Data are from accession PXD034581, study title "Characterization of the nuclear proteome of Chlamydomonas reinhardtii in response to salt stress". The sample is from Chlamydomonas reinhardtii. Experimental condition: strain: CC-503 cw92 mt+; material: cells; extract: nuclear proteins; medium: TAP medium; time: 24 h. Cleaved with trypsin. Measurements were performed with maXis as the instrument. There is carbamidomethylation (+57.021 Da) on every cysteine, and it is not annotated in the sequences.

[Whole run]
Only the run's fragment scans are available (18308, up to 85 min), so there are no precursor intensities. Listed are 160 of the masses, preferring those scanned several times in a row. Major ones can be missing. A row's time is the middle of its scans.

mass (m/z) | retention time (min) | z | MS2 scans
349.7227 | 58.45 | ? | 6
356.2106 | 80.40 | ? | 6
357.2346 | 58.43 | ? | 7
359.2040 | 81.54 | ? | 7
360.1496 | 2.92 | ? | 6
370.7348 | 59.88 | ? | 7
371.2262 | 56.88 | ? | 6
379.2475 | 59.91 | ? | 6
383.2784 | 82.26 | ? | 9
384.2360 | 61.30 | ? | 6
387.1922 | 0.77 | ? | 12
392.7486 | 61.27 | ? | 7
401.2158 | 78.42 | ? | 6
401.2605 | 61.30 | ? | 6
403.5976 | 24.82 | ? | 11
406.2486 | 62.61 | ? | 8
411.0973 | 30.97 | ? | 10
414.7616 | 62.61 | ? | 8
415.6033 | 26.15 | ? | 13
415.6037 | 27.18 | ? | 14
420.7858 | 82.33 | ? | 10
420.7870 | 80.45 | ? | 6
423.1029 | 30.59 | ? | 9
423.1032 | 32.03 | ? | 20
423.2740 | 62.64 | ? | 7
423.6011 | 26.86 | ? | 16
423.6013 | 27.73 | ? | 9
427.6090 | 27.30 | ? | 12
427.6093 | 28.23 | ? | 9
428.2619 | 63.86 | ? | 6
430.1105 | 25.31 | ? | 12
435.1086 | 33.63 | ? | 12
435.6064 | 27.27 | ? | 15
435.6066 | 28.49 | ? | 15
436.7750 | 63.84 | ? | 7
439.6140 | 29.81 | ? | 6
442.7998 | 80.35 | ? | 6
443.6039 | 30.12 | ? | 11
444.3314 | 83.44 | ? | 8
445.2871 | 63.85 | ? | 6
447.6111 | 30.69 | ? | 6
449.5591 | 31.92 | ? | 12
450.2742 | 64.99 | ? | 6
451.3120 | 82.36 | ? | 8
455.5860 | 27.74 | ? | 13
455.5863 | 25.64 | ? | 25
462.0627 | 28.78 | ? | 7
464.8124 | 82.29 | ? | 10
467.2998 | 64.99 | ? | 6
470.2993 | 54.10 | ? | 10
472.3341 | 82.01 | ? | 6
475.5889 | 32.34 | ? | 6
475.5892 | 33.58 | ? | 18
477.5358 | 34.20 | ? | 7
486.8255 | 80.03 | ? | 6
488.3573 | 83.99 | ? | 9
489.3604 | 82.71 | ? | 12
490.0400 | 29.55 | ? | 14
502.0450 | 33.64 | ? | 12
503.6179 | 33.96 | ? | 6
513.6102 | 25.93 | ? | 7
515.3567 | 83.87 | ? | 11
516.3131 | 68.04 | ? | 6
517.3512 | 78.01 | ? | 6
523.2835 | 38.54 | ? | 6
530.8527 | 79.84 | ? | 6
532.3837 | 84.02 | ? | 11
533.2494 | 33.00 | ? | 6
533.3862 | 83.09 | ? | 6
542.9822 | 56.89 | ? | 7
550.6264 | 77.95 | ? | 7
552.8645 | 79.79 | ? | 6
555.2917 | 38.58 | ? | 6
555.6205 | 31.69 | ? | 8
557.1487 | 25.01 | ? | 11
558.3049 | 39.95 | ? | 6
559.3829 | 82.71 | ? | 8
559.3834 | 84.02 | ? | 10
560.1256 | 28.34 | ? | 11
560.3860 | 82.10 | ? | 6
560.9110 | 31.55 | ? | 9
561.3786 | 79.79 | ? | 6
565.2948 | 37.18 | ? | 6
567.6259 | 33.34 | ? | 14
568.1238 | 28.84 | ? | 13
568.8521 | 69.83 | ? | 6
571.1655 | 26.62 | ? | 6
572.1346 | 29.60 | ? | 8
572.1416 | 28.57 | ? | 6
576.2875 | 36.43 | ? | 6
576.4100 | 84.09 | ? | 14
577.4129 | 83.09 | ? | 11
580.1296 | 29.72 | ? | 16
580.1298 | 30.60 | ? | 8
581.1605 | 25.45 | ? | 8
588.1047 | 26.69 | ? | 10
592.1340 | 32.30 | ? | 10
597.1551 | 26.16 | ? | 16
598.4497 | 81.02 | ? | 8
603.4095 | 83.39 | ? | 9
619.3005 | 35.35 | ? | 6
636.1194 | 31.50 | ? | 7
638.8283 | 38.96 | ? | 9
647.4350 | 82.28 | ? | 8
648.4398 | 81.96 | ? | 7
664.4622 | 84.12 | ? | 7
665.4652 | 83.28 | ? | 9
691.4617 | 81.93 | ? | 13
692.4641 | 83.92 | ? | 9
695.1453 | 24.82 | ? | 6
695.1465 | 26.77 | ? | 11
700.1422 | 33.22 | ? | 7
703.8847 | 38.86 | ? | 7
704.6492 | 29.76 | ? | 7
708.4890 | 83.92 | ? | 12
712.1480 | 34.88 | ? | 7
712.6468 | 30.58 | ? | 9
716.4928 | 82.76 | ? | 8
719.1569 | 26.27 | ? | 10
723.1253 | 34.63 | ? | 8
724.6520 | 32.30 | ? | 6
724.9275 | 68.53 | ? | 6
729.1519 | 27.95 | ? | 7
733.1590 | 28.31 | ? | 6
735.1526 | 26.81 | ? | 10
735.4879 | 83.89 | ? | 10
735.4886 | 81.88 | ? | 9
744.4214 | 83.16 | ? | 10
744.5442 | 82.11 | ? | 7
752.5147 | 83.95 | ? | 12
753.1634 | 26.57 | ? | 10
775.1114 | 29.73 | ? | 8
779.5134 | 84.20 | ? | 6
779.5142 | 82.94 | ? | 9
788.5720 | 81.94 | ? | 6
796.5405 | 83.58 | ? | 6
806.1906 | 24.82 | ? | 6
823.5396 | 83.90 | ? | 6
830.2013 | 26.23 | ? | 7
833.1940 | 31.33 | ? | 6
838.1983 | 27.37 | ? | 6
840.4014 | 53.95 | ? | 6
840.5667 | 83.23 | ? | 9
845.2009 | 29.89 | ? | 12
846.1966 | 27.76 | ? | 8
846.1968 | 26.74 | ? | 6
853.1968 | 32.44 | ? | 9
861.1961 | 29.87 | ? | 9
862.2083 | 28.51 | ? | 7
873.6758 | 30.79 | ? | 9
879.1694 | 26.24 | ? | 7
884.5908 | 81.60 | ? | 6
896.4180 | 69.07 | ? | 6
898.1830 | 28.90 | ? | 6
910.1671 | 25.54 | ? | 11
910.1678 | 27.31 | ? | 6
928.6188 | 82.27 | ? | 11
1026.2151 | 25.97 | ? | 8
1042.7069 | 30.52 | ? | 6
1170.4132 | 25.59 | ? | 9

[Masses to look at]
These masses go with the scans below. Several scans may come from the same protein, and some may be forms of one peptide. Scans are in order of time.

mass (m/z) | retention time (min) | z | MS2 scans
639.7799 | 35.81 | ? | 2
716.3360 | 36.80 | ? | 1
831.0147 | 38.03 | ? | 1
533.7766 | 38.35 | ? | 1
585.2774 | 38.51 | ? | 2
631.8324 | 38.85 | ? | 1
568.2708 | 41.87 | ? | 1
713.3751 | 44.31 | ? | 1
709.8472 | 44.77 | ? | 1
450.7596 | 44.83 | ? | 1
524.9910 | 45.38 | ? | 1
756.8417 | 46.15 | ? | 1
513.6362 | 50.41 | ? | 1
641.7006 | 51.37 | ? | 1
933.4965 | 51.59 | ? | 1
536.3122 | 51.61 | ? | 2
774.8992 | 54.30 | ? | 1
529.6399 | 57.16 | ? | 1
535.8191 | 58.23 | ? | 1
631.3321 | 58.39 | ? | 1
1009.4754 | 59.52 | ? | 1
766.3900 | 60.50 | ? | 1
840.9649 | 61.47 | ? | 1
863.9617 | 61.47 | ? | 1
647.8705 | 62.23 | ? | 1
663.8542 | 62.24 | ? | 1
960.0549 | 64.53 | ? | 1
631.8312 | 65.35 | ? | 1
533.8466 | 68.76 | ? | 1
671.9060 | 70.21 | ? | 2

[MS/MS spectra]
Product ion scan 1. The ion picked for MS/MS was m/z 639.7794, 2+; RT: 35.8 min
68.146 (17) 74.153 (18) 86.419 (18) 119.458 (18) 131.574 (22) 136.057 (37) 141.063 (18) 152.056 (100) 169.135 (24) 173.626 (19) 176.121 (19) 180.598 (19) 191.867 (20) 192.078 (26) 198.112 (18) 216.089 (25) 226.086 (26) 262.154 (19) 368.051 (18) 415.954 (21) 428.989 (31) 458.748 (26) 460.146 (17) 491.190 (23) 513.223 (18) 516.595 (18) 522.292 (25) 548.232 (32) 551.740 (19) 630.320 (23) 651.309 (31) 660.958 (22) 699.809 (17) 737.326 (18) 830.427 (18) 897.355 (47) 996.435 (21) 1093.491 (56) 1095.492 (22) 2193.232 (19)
Assignments:
737.326	y6
897.355	y7 +C
996.435	y8 +V
1093.491	y9 +P
Interpretation: GQPVCSSCLDR, high, 90%

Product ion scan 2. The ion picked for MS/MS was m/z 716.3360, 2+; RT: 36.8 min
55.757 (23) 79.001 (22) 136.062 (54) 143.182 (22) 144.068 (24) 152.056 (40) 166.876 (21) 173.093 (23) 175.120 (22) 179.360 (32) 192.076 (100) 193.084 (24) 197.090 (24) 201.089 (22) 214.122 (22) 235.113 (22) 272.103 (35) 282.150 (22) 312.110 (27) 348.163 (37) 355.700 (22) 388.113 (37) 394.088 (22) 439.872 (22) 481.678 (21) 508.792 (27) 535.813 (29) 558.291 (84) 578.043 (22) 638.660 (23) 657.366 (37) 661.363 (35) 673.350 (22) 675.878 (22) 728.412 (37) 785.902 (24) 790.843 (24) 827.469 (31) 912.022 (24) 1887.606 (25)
Assignments:
175.120	y1 +R
558.291	y5
657.366	y6 +V
728.412	y7 +A
827.469	y8 +V
201.089	b2 +EA
355.700	y7-H2O²⁺
173.093	a2
Interpretation: EASSDDVAVQAPSR, high, 90%

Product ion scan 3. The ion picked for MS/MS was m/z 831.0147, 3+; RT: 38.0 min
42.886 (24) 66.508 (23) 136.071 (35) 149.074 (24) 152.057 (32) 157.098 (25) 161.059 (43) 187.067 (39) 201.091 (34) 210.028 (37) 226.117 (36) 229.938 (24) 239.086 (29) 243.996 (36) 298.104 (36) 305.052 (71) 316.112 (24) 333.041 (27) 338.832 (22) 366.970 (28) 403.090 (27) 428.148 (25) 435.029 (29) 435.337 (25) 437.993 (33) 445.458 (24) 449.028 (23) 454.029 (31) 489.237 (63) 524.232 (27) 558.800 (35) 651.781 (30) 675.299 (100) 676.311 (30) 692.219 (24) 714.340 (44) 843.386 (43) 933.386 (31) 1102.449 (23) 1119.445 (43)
Assignments:
489.237	y5
675.299	y7 +GE
933.386	y9 +EE
1119.445	y11 +GE
714.340	b6
843.386	b7 +E
298.104	internal-EEG-H2O
316.112	internal-EEG
Interpretation: RLEEGEEEEEAAGEEEGEGDAAR, high, 90%

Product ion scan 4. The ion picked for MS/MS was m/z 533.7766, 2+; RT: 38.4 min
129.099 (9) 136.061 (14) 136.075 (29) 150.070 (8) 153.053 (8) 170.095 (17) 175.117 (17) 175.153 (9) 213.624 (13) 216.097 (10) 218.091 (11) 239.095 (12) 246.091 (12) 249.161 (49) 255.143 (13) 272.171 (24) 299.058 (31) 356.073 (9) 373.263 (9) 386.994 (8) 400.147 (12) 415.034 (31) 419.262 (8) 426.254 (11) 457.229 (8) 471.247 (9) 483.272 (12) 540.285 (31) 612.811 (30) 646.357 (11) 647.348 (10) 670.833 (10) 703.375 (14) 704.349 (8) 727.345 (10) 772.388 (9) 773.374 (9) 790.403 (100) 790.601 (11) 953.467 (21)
Assignments:
175.117	y1 +R
373.263	y3 +VV
646.357	y6 +SGE
703.375	y7 +G
790.403	y8 +S
953.467	y9 +Y
772.388	y8-H2O
773.374	y8-NH3
249.161	a2
136.075	Y immonium
Interpretation: LYSGSGEVVR, very high, 99%

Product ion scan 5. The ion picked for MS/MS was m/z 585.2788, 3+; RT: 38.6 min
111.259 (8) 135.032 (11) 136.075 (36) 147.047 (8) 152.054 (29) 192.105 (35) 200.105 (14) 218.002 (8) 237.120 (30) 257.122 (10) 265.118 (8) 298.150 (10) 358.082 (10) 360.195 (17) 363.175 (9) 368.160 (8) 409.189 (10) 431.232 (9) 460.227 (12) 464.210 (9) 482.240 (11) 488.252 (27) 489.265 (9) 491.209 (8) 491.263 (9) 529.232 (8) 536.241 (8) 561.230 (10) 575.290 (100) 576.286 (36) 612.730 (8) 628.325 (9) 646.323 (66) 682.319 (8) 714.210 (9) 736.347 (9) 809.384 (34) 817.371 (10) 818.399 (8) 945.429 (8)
Assignments:
360.195	y3 +GQR
431.232	y4 +A
488.252	y5 +G
575.290	y6 +S
646.323	y7 +A
809.384	y8 +Y
265.118	b2 +YT
817.371	b8
945.429	b9 +Q
460.227	y9-H2O²⁺
736.347	y15-H2O²⁺
237.120	a2
257.122	internal-QQ
136.075	Y immonium
Interpretation: YTPAQQGAQYASGAGQR, very high, 99%

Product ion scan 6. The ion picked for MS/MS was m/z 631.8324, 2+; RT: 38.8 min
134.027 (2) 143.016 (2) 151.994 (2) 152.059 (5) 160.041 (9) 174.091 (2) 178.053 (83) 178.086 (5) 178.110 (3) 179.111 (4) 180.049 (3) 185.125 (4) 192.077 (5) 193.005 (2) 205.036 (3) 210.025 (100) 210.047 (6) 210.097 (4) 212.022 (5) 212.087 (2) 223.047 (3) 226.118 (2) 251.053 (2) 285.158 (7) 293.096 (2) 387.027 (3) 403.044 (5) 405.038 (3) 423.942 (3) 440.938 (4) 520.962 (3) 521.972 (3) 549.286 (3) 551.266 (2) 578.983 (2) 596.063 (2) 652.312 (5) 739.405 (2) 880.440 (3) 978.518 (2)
Assignments:
551.266	y5
652.312	y6 +T
978.518	y9 +VNL
285.158	b3 +VGQ
Interpretation: VGQVNLTESTSK, high, 90%

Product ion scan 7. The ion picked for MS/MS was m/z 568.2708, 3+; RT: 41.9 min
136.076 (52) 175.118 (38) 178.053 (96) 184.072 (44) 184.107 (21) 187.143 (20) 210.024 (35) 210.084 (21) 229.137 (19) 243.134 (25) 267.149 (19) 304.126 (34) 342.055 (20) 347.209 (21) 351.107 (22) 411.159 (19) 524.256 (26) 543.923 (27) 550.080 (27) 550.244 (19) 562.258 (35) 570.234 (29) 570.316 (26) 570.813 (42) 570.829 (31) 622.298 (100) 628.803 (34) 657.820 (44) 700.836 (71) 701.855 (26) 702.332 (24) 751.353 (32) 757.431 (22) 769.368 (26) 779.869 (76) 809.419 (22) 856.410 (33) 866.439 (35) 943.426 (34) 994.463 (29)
Assignments:
175.118	y1 +R
809.419	y6
866.439	y7 +G
994.463	y8 +Q
628.803	y10²⁺ +YV
700.836	y12²⁺ +SG
751.353	y13²⁺ +T
779.869	y14²⁺ +G
550.244	y4-NH3
184.072	b3-H2O
562.258	prec-H2O³⁺
136.076	Y immonium
Interpretation: GSGTSGYVQGNKFNMR, high, 90%

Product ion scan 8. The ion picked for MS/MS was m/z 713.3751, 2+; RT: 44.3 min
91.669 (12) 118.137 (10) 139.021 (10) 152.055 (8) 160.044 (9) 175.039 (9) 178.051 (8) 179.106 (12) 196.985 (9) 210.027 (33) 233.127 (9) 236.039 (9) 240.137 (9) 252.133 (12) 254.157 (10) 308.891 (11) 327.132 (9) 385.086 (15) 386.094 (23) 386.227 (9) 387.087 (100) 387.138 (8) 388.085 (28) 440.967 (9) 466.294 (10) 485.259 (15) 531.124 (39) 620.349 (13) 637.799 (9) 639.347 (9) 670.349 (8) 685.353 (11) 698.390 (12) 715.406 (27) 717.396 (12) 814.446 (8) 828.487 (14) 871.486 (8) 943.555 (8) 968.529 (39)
Assignments:
620.349	y6
717.396	y7 +P
814.446	y8 +P
871.486	y9 +G
968.529	y10 +P
327.132	b4-H2O
Interpretation: AEGSLPGPPPGPPPR, high, 90%

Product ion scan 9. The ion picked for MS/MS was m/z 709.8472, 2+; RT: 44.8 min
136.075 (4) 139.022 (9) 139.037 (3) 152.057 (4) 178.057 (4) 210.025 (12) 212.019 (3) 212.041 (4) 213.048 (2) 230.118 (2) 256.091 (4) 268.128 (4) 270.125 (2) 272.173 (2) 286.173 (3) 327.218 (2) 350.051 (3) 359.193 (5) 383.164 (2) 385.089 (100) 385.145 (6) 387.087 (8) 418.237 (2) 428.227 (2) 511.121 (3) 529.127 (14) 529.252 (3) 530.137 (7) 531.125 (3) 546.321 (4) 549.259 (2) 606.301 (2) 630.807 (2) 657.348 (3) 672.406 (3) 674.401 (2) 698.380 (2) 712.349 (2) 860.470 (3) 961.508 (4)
Assignments:
546.321	y5
860.470	y7 +WQ
961.508	y8 +T
630.807	y11²⁺ +DPS
359.193	y3-NH3
657.348	y6-NH3
256.091	b3-H2O
Interpretation: ASDPSTWQGIQTK, high, 90%

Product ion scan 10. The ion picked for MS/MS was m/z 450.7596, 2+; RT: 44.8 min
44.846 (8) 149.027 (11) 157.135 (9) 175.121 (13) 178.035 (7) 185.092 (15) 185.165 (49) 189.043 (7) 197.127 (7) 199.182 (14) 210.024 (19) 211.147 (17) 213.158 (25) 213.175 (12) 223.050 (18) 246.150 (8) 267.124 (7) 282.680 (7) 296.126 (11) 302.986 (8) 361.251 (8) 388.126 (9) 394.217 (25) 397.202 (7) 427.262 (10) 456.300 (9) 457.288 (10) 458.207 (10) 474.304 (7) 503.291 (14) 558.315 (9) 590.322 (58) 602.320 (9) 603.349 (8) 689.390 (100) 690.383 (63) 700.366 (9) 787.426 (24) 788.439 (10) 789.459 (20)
Assignments:
175.121	y1 +R
474.304	y4 +LSV
603.349	y5 +E
690.383	y6 +S
787.426	y7 +P
394.217	y7²⁺
211.147	b2 +IP
456.300	y4-H2O
457.288	y4-NH3
Interpretation: IPSELSVR, very high, 99%

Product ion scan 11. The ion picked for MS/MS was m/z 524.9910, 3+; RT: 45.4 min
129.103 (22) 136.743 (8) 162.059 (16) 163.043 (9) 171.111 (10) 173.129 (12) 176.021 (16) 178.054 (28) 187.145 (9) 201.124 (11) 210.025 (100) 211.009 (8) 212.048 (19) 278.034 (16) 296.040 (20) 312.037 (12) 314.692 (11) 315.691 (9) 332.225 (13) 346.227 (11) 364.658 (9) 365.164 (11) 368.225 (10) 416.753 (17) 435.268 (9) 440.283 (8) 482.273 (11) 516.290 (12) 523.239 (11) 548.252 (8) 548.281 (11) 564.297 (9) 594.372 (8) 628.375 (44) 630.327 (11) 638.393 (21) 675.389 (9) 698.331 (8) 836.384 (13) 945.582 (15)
Assignments:
332.225	y3 +GKK
628.375	y7
314.692	y7²⁺
171.111	b2 +GL
638.393	b6
368.225	b7²⁺ +P
416.753	b8²⁺ +P
945.582	b9 +L
Interpretation: GLLRPTPPLPAGAGKK, high, 90%

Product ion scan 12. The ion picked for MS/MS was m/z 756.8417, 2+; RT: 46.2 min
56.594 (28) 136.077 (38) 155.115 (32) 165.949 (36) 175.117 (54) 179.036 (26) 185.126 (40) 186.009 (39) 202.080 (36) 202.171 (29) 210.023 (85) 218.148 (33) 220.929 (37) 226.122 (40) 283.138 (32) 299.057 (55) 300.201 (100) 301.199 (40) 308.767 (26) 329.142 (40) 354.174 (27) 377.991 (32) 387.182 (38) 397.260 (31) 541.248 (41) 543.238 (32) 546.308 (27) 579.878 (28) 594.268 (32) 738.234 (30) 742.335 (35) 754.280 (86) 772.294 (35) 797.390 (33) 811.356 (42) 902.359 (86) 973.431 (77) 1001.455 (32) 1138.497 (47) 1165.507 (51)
Assignments:
218.148	y2 +AK
742.335	b6
902.359	b7 +C
1001.455	b8 +V
185.126	a2
136.077	Y immonium
Interpretation: (+42.01)-AVDREECVYMAK, high, 90%

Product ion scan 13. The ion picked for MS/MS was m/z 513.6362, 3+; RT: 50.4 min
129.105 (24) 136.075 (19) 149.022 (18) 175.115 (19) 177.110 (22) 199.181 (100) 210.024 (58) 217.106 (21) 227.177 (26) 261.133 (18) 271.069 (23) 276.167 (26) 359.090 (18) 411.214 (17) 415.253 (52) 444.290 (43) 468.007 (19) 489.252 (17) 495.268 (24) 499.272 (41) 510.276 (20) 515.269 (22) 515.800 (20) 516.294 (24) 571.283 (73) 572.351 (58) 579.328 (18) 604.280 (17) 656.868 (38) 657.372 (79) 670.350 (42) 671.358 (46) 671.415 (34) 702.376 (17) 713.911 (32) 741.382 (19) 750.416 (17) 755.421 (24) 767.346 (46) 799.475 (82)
Assignments:
444.290	y4
572.351	y5 +Q
671.415	y6 +V
799.475	y7 +Q
656.868	y12²⁺
227.177	b2 +LL
199.181	a2
Interpretation: LLGVDNKQVQGVIR, high, 90%

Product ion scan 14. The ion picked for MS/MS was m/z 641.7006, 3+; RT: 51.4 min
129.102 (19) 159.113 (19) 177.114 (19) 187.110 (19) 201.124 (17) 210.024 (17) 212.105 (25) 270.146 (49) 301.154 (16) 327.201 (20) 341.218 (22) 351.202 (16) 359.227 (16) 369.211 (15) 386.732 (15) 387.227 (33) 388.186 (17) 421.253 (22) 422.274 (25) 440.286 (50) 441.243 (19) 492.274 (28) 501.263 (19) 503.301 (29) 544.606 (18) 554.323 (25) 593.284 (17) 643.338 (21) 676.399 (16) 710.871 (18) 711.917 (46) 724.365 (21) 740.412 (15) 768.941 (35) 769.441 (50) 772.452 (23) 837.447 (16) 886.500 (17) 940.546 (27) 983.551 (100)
Assignments:
772.452	y8
386.732	y8²⁺
886.500	y10 +GG
983.551	y11 +P
492.274	y11²⁺
711.917	y15²⁺
768.941	y16²⁺ +N
201.124	b2 +LS
387.227	b4 +SV
501.263	b5 +N
940.546	b9
129.102	y1-H2O
270.146	b3-H2O
369.211	b4-H2O
359.227	a4
212.105	internal-NP
327.201	internal-PTK
440.286	internal-PTKL
441.243	internal-NPTK
769.441	y16²⁺ M+1
Interpretation: LSSVNPTKLPGGPGGSTLIK, high, 90%

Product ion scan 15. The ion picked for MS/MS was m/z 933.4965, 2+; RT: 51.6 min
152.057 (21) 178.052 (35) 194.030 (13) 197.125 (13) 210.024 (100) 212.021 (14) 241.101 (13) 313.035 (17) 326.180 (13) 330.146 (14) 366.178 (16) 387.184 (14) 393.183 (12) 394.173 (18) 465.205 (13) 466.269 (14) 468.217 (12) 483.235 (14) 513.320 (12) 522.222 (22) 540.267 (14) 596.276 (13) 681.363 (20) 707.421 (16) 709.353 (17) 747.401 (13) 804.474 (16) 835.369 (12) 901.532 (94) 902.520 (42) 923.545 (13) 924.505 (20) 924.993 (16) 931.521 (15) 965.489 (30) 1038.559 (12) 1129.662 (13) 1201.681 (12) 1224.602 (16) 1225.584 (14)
Assignments:
513.320	y5
707.421	y7 +PP
804.474	y8 +P
901.532	y9 +P
965.489	b13
393.183	b5-H2O
394.173	b5-NH3
465.205	b6-NH3
835.369	b12-NH3
924.505	prec-H2O²⁺
924.993	prec-NH3²⁺
Interpretation: QGAPGAGAGAGGLPPPPPLAGR, low, 60%; anything else, low, 40%

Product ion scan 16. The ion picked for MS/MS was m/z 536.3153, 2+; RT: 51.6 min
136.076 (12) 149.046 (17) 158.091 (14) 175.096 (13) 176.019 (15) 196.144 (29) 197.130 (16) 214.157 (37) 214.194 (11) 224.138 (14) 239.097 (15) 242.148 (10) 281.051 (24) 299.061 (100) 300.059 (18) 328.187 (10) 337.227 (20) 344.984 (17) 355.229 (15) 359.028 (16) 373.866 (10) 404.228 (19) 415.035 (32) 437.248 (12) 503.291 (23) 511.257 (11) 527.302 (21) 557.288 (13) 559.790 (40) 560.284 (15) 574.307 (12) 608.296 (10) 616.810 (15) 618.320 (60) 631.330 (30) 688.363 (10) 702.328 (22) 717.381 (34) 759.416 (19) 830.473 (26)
Assignments:
404.228	y4
503.291	y5 +V
618.320	y6 +D
717.381	y7 +V
830.473	y8 +L
242.148	b2 +QL
355.229	b3 +L
158.091	y1-NH3
224.138	b2-H2O
337.227	b3-H2O
214.157	a2
527.302	prec-H2O²⁺
328.187	internal-LVD
Interpretation: QLLVDVASAR, moderate, 70%; anything else, very low, 30%

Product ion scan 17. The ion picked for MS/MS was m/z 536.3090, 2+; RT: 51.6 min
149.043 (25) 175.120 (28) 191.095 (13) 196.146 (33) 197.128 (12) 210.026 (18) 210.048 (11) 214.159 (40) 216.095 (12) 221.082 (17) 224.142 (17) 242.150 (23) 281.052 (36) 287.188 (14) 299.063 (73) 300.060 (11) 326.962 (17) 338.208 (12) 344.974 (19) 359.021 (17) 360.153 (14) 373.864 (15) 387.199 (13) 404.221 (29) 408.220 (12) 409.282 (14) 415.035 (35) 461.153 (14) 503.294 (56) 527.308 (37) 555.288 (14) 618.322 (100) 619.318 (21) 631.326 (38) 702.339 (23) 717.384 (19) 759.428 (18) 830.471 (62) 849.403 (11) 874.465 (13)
Assignments:
175.120	y1 +R
404.221	y4 +ASA
503.294	y5 +V
618.322	y6 +D
717.384	y7 +V
830.471	y8 +L
242.150	b2 +QL
387.199	y4-NH3
224.142	b2-H2O
338.208	b3-NH3
214.159	a2
527.308	prec-H2O²⁺
Interpretation: QLLVDVASAR, very high, 98%

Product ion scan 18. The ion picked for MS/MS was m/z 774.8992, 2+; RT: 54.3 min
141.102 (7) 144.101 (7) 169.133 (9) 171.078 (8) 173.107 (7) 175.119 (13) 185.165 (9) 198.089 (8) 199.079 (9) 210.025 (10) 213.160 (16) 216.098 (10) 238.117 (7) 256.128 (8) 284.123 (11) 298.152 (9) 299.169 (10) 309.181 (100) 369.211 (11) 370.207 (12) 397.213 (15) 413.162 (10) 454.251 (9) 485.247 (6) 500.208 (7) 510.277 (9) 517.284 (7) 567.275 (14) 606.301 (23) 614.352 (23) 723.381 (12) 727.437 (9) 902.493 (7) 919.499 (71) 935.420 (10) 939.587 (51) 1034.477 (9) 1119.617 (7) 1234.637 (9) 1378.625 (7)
Assignments:
175.119	y1 +R
723.381	y6
919.499	y8 +PV
1119.617	y10 +SI
1234.637	y11 +D
216.098	b2 +QS
198.089	b2-H2O
413.162	b4-NH3
299.169	internal-QGL
Interpretation: QSVDSIPVQGLYSR, high, 90%

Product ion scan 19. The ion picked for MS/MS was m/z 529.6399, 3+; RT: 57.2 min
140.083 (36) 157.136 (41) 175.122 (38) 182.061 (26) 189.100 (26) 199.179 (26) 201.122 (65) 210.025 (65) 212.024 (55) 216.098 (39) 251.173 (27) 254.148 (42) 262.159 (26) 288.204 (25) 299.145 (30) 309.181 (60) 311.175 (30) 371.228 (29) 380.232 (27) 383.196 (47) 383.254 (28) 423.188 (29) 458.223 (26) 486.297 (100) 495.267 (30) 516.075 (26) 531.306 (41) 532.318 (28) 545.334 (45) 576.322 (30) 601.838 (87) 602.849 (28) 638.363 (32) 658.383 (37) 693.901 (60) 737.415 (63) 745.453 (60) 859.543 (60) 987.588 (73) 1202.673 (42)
Assignments:
175.122	y1 +R
288.204	y2 +L
545.334	y4 +KE
745.453	y6 +SL
987.588	y8 +EL
1202.673	y10 +SQ
601.838	y10²⁺
658.383	y11²⁺ +L
693.901	y12²⁺ +A
737.415	y13²⁺ +S
201.122	b2 +LS
254.148	b3-H2O
371.228	internal-LKE
458.223	internal-LSQE
Interpretation: LSALSQELSLKELR, very high, 99%

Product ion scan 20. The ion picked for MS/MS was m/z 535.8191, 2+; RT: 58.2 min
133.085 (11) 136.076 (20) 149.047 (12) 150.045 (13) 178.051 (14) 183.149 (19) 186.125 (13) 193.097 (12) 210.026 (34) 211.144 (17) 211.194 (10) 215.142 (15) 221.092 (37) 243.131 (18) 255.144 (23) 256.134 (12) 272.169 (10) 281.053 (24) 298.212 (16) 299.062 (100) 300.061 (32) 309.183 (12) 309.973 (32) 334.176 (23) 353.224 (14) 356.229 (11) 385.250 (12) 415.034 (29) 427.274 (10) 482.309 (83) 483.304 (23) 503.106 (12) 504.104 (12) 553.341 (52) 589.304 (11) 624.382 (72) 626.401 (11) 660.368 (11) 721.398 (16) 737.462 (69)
Assignments:
272.169	y2 +PR
385.250	y3 +L
482.309	y4 +P
553.341	y5 +A
624.382	y6 +A
737.462	y7 +L
221.092	b2 +YG
334.176	b3 +I
255.144	y2-NH3
193.097	a2
183.149	internal-PL-CO
211.144	internal-PL
298.212	internal-ILA
136.076	Y immonium
Interpretation: YGILAAPLPR, very high, 99%

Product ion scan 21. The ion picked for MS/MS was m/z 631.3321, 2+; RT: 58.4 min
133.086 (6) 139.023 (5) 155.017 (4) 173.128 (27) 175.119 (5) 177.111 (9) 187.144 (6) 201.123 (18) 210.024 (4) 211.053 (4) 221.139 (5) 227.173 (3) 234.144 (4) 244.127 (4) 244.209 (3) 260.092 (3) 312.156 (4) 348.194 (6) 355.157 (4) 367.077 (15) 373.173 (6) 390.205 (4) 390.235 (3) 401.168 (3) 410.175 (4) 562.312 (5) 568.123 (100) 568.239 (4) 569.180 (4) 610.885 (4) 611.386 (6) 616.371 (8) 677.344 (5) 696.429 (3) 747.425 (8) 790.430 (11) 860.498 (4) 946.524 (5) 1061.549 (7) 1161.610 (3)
Assignments:
234.144	y2 +SK
348.194	y3 +N
562.312	y5 +TL
677.344	y6 +D
790.430	y7 +L
946.524	y9 +GV
1061.549	y10 +D
201.123	b2 +SL
373.173	b4 +DG
355.157	b4-H2O
173.128	a2
Interpretation: SLDGVLDTLNSK, very high, 99%

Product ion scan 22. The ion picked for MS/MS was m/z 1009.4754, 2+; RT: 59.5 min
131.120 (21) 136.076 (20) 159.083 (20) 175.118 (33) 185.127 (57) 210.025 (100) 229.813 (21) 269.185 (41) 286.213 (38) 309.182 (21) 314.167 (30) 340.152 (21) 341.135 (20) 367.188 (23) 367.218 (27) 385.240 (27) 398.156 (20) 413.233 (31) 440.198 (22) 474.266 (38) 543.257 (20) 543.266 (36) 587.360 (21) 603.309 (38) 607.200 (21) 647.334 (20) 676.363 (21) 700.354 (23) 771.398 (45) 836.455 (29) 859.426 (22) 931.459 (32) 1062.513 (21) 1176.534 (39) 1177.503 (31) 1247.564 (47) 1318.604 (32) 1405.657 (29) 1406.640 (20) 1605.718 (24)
Assignments:
175.118	y1 +R
474.266	y4 +EAV
603.309	y5 +E
859.426	y8 +ANA
1176.534	y11 +DMA
1247.564	y12 +A
1318.604	y13 +A
1405.657	y14 +S
1605.718	y16 +EA
185.127	b2 +LA
314.167	b3 +E
413.233	b4 +V
700.354	b7 +EAS
771.398	b8 +A
Interpretation: LAEVEASAADMAANAEEAVR, very high, 99%

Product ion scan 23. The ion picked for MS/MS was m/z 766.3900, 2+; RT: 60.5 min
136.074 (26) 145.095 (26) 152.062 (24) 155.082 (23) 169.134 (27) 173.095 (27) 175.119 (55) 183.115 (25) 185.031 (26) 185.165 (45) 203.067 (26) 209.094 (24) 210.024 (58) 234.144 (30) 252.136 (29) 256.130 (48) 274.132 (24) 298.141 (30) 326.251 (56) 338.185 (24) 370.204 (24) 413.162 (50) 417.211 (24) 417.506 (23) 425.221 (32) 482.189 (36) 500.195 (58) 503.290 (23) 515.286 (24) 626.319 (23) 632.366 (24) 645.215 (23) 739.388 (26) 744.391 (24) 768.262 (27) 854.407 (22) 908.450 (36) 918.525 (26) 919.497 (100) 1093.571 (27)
Assignments:
175.119	y1 +R
425.221	y3 +YS
919.497	y8
298.141	b3 +(-17.03)-QSV
413.162	b4 +D
500.195	b5 +S
482.189	b5-H2O
136.074	Y immonium
Interpretation: (-17.03)-QSVDSIPVQGLYSR, high, 90%

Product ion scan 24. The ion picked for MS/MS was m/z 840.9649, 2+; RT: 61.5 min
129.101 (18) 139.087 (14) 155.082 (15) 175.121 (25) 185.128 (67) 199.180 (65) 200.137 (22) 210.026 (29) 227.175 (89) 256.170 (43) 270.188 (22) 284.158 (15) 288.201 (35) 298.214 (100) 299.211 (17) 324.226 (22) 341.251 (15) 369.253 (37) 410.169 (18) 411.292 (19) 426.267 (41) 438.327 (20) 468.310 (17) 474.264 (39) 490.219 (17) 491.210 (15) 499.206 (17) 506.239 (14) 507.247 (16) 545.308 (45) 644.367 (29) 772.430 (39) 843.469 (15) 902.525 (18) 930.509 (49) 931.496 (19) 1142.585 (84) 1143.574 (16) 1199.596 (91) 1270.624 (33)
Assignments:
175.121	y1 +R
288.201	y2 +L
474.264	y4 +GE
545.308	y5 +A
644.367	y6 +V
772.430	y8 +GA
843.469	y9 +A
930.509	y10 +S
1142.585	y12 +PD
1199.596	y13 +G
1270.624	y14 +A
227.175	b2 +LL
298.214	b3 +A
411.292	b4 +L
199.180	a2
155.082	internal-GP
185.128	internal-LA
Interpretation: LLALAGPDSAGAVAGELR, very high, 99%

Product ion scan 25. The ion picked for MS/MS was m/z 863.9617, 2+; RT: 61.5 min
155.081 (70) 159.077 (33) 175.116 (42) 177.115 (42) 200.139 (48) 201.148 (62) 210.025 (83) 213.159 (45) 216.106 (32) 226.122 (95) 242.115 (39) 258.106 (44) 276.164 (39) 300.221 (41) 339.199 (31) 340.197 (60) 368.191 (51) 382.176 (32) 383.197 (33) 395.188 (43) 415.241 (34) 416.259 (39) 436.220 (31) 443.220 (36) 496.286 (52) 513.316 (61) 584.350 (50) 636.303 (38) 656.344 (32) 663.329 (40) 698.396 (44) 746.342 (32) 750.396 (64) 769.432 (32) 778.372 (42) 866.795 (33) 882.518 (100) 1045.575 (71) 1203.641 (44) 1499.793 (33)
Assignments:
175.116	y1 +R
416.259	y4 +GAL
513.316	y5 +P
584.350	y6 +A
698.396	y7 +N
769.432	y8 +A
882.518	y9 +L
1045.575	y10 +Y
1203.641	y12 +AS
1499.793	y16
750.396	y16²⁺
496.286	y5-NH3
436.220	b5-NH3
200.139	a2
339.199	internal-LPGA
368.191	internal-PGAAA
Interpretation: NLPGAAASYLANAPGALR, very high, 99%

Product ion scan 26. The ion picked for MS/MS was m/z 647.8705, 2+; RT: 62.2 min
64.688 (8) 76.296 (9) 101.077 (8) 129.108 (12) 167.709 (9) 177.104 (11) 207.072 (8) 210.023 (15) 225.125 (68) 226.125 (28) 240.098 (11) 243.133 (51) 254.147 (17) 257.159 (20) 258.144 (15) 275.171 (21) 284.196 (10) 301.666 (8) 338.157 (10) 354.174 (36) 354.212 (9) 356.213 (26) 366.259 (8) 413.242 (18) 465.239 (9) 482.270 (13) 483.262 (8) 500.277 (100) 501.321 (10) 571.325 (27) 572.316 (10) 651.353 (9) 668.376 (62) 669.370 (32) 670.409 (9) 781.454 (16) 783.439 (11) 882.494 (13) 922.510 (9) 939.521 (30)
Assignments:
275.171	y2 +QK
500.277	y4 +PQ
571.325	y5 +A
668.376	y6 +P
781.454	y7 +L
882.494	y8 +T
939.521	y9 +G
243.133	b2 +(+42.01)-SL
356.213	b3 +L
413.242	b4 +G
257.159	y2-H2O
258.144	y2-NH3
482.270	y4-H2O
483.262	y4-NH3
651.353	y6-NH3
922.510	y9-NH3
225.125	b2-H2O
284.196	internal-LLG
354.174	internal-PQQ
Interpretation: (+42.01)-SLLGTLPAPQQK, very high, 99%

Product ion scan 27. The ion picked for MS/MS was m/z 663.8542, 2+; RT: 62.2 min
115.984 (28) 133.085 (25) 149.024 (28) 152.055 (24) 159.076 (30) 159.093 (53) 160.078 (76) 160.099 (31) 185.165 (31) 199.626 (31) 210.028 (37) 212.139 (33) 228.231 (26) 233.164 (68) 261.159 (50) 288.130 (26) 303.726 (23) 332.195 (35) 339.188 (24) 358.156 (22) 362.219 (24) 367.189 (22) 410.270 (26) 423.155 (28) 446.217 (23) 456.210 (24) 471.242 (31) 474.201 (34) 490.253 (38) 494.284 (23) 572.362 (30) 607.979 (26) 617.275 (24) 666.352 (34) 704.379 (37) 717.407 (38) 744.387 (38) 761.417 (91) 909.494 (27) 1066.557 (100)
Assignments:
490.253	y4
761.417	y7 +GTI
1066.557	y10 +ASF
261.159	b2 +LF
332.195	b3 +A
744.387	y7-NH3
233.164	a2
Interpretation: LFASFGTIESVR, high, 90%

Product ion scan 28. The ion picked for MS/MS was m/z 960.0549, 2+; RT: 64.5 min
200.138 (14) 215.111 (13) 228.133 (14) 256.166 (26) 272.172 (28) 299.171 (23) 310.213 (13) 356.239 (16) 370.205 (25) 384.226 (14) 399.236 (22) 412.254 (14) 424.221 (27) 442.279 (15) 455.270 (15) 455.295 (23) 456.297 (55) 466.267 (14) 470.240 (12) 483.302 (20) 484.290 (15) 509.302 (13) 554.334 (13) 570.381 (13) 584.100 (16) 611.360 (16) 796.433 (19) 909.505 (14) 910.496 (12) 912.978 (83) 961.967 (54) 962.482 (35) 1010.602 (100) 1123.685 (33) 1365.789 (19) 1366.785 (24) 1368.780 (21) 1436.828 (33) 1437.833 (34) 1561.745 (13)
Assignments:
456.297	y4
1010.602	y10
1123.685	y11 +L
1365.789	y14 +GGQ
1436.828	y15 +A
256.166	b3 +LAA
384.226	b5 +AG
554.334	b7 +VA
611.360	b8 +G
796.433	b10 +GQ
228.133	internal-AGV
299.171	internal-GQL
310.213	internal-VLP
1366.785	y14 M+1
1437.833	y15 M+1
Interpretation: LAAAGVAGGQLPASSVLPALR, high, 90%

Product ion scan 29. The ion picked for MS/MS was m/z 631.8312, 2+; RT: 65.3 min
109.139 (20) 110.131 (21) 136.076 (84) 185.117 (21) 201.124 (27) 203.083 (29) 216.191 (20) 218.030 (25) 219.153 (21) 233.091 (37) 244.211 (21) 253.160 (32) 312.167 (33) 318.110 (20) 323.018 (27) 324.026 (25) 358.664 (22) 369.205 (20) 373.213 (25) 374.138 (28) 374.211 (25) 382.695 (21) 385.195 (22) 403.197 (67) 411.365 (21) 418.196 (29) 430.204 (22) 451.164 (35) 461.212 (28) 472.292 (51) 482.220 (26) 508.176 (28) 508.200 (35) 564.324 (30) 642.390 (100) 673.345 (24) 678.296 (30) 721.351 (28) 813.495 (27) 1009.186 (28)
Assignments:
373.213	y3 +TPR
472.292	y4 +V
642.390	y6 +GL
451.164	b3 +(+42.01)-MYN
508.176	b4 +G
678.296	b6 +IG
136.076	Y immonium
Interpretation: (+42.01)-MYNGIGLVTPR, very high, 99%

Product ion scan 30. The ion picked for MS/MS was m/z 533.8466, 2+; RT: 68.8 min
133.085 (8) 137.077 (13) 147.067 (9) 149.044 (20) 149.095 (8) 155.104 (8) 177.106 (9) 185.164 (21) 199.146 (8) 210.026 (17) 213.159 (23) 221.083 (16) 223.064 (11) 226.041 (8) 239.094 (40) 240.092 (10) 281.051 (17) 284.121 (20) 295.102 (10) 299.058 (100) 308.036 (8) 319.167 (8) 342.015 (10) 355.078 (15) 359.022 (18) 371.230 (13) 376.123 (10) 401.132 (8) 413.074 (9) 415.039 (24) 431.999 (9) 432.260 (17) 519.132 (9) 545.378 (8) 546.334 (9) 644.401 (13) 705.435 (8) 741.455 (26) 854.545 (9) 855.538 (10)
Assignments:
319.167	y3 +SGR
432.260	y4 +L
644.401	y6 +VL
741.455	y7 +P
371.230	y7²⁺
854.545	y8 +L
213.159	b2 +LV
185.164	a2
Interpretation: LVLPVLLSGR, high, 90%

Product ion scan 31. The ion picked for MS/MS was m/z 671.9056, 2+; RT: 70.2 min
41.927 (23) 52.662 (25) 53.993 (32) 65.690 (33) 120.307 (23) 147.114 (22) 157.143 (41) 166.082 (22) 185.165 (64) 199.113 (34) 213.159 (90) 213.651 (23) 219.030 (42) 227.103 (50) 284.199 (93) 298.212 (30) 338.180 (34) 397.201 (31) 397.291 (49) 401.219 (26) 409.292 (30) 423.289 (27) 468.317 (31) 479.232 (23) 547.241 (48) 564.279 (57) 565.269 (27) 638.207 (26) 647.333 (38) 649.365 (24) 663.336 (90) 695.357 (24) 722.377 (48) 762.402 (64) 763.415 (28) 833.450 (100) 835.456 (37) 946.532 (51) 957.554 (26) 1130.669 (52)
Assignments:
338.180	y2 +YR
564.279	y4 +PE
663.336	y5 +V
762.402	y6 +V
833.450	y7 +A
946.532	y8 +L
1130.669	y10 +AL
213.159	b2 +LV
284.199	b3 +A
547.241	y4-NH3
185.165	a2
227.103	internal-PE
298.212	internal-ALL
Interpretation: LVALLAVVPEYR, very high, 99%

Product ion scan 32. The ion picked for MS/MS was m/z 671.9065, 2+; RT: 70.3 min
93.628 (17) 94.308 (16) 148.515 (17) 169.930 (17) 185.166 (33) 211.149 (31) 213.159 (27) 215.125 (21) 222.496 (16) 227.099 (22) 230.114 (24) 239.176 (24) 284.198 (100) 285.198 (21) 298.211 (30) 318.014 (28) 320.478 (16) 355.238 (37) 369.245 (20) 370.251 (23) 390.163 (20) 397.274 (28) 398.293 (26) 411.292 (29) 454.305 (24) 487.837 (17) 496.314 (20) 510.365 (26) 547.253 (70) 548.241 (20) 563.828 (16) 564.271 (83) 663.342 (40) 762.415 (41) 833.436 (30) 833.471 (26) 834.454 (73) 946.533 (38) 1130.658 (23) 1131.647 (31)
Same precursor as scan 31 and at about the same time. Shared peaks include that scan's b2, b3, y4, y5, y6, y7, y8 and y10.
Assignments:
564.271	y4
663.342	y5 +V
762.415	y6 +V
833.436	y7 +A
946.533	y8 +L
1130.658	y10 +AL
213.159	b2 +LV
284.198	b3 +A
397.274	b4 +L
510.365	b5 +L
547.253	y4-NH3
185.166	a2
298.211	internal-ALL
390.163	internal-PEY
Interpretation: LVALLAVVPEYR, very high, 99%

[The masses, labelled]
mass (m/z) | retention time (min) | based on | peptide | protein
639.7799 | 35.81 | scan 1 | GQPVCSSCLDR | Uncharacterized protein (A0A2K3CZS2)
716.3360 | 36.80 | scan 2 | EASSDDVAVQAPSR | Uncharacterized protein (A0A2K3DSE3)
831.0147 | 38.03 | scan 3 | RLEEGEEEEEAAGEEEGEGDAAR | UTP1m
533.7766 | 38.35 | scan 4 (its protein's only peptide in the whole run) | LYSGSGEVVR | Uncharacterized protein (A0A2K3CTM4) (rests on one peptide)
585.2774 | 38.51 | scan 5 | YTPAQQGAQYASGAGQR | SKI-interacting protein SKIP SNW domain-containing protein (A0A2K3E831)
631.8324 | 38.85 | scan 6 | VGQVNLTESTSK | UTP1m
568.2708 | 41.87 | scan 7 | GSGTSGYVQGNKFNMR | Uncharacterized protein (A0A2K3DFH0)
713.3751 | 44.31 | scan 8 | AEGSLPGPPPGPPPR | SKI-interacting protein SKIP SNW domain-containing protein (A0A2K3E831)
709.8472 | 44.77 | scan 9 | ASDPSTWQGIQTK | RRM domain-containing protein (A0A2K3CTF1)
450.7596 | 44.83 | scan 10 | IPSELSVR | Uncharacterized protein (A0A2K3DSE3)
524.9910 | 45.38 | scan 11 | GLLRPTPPLPAGAGKK | CCAAT-binding factor domain-containing protein (A0A2K3CTF0)
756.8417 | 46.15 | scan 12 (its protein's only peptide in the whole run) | (+42.01)-AVDREECVYMAK | 14-3-3-like protein (P52908) (rests on one peptide)
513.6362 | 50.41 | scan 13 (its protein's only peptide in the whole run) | LLGVDNKQVQGVIR | Uncharacterized protein (A8I547) (rests on one peptide)
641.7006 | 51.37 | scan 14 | LSSVNPTKLPGGPGGSTLIK | SKI-interacting protein SKIP SNW domain-containing protein (A0A2K3E831)
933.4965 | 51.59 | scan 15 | QGAPGAGAGAGGLPPPPPLAGR (uncertain) | SKI-interacting protein SKIP SNW domain-containing protein (A0A2K3E831), if the peptide is right
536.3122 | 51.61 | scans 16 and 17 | QLLVDVASAR | Nephrocystin-4 (A0A2K3D4W1)
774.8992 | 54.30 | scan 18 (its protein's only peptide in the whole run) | QSVDSIPVQGLYSR | DNA topoisomerase (ATP-hydrolyzing) (A0A2K3DUA4) (rests on one peptide)
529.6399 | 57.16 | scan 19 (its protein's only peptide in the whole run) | LSALSQELSLKELR | Uncharacterized protein (A0A2K3DMG0) (rests on one peptide)
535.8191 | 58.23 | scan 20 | YGILAAPLPR | Nephrocystin-4 (A0A2K3D4W1)
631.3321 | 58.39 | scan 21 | SLDGVLDTLNSK | UTP1m
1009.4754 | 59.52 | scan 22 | LAEVEASAADMAANAEEAVR | Uncharacterized protein (A0A2K3DSE3)
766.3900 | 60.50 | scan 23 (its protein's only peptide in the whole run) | (-17.03)-QSVDSIPVQGLYSR | DNA topoisomerase (ATP-hydrolyzing) (A0A2K3DUA4) (rests on one peptide)
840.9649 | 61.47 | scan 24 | LLALAGPDSAGAVAGELR | CCAAT-binding factor domain-containing protein (A0A2K3CTF0)
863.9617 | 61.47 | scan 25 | NLPGAAASYLANAPGALR | Nephrocystin-4 (A0A2K3D4W1)
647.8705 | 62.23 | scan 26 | (+42.01)-SLLGTLPAPQQK | SKI-interacting protein SKIP SNW domain-containing protein (A0A2K3E831)
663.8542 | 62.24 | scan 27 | LFASFGTIESVR | RRM domain-containing protein (A0A2K3CTF1)
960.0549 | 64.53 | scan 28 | LAAAGVAGGQLPASSVLPALR | UTP1m
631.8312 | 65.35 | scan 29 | (+42.01)-MYNGIGLVTPR | Uncharacterized protein (A0A2K3DFH0)
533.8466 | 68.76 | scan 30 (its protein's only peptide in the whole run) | LVLPVLLSGR | ATP-dependent RNA helicase (A0A2K3DY69) (rests on one peptide)
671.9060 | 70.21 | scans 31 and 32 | LVALLAVVPEYR | Uncharacterized protein (A0A2K3CZS2)

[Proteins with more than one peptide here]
- Scans 1, 31 and 32: 2 peptides of Uncharacterized protein (CHLRE_13g572650v5, A0A2K3CZS2). These scans cover residues 260-271 and 495-505 of its 822 residues.
- Scans 2, 10 and 22: 3 peptides of Uncharacterized protein (CHLRE_05g242858v5, A0A2K3DSE3). These scans cover residues 212-219, 549-568 and 1023-1036 of its 2475 residues.
- Scans 3, 6, 21 and 28: 4 peptides of UTP1m (UTP1m, D5LB17). These scans cover residues 33-44, 258-280, 704-715 and 911-931 of its 996 residues.
- Scans 5, 8, 14 and 26: 4 peptides of SKI-interacting protein SKIP SNW domain-containing protein (CHLRE_01g051100v5, A0A2K3E831). These scans cover residues 2-13, 153-189 and 351-365 of its 684 residues. Scan 15 may belong here too.
- Scans 7 and 29: 2 peptides of Uncharacterized protein (CHLRE_09g409200v5, A0A2K3DFH0). These scans cover residues 1-27 of its 721 residues.
- Scans 9 and 27: 2 peptides of RRM domain-containing protein (CHLRE_16g659150v5, A0A2K3CTF1). These scans cover residues 354-365 and 597-609 of its 925 residues.
- Scans 11 and 24: 2 peptides of CCAAT-binding factor domain-containing protein (CHLRE_16g659600v5, A0A2K3CTF0). These scans cover residues 293-310 and 882-897 of its 1064 residues.
- Scans 17, 20 and 25: 3 peptides of Nephrocystin-4 (CHLRE_12g531400v5, A0A2K3D4W1). These scans cover residues 299-308, 1409-1418 and 1643-1660 of its 1919 residues. Scan 16 may belong here too.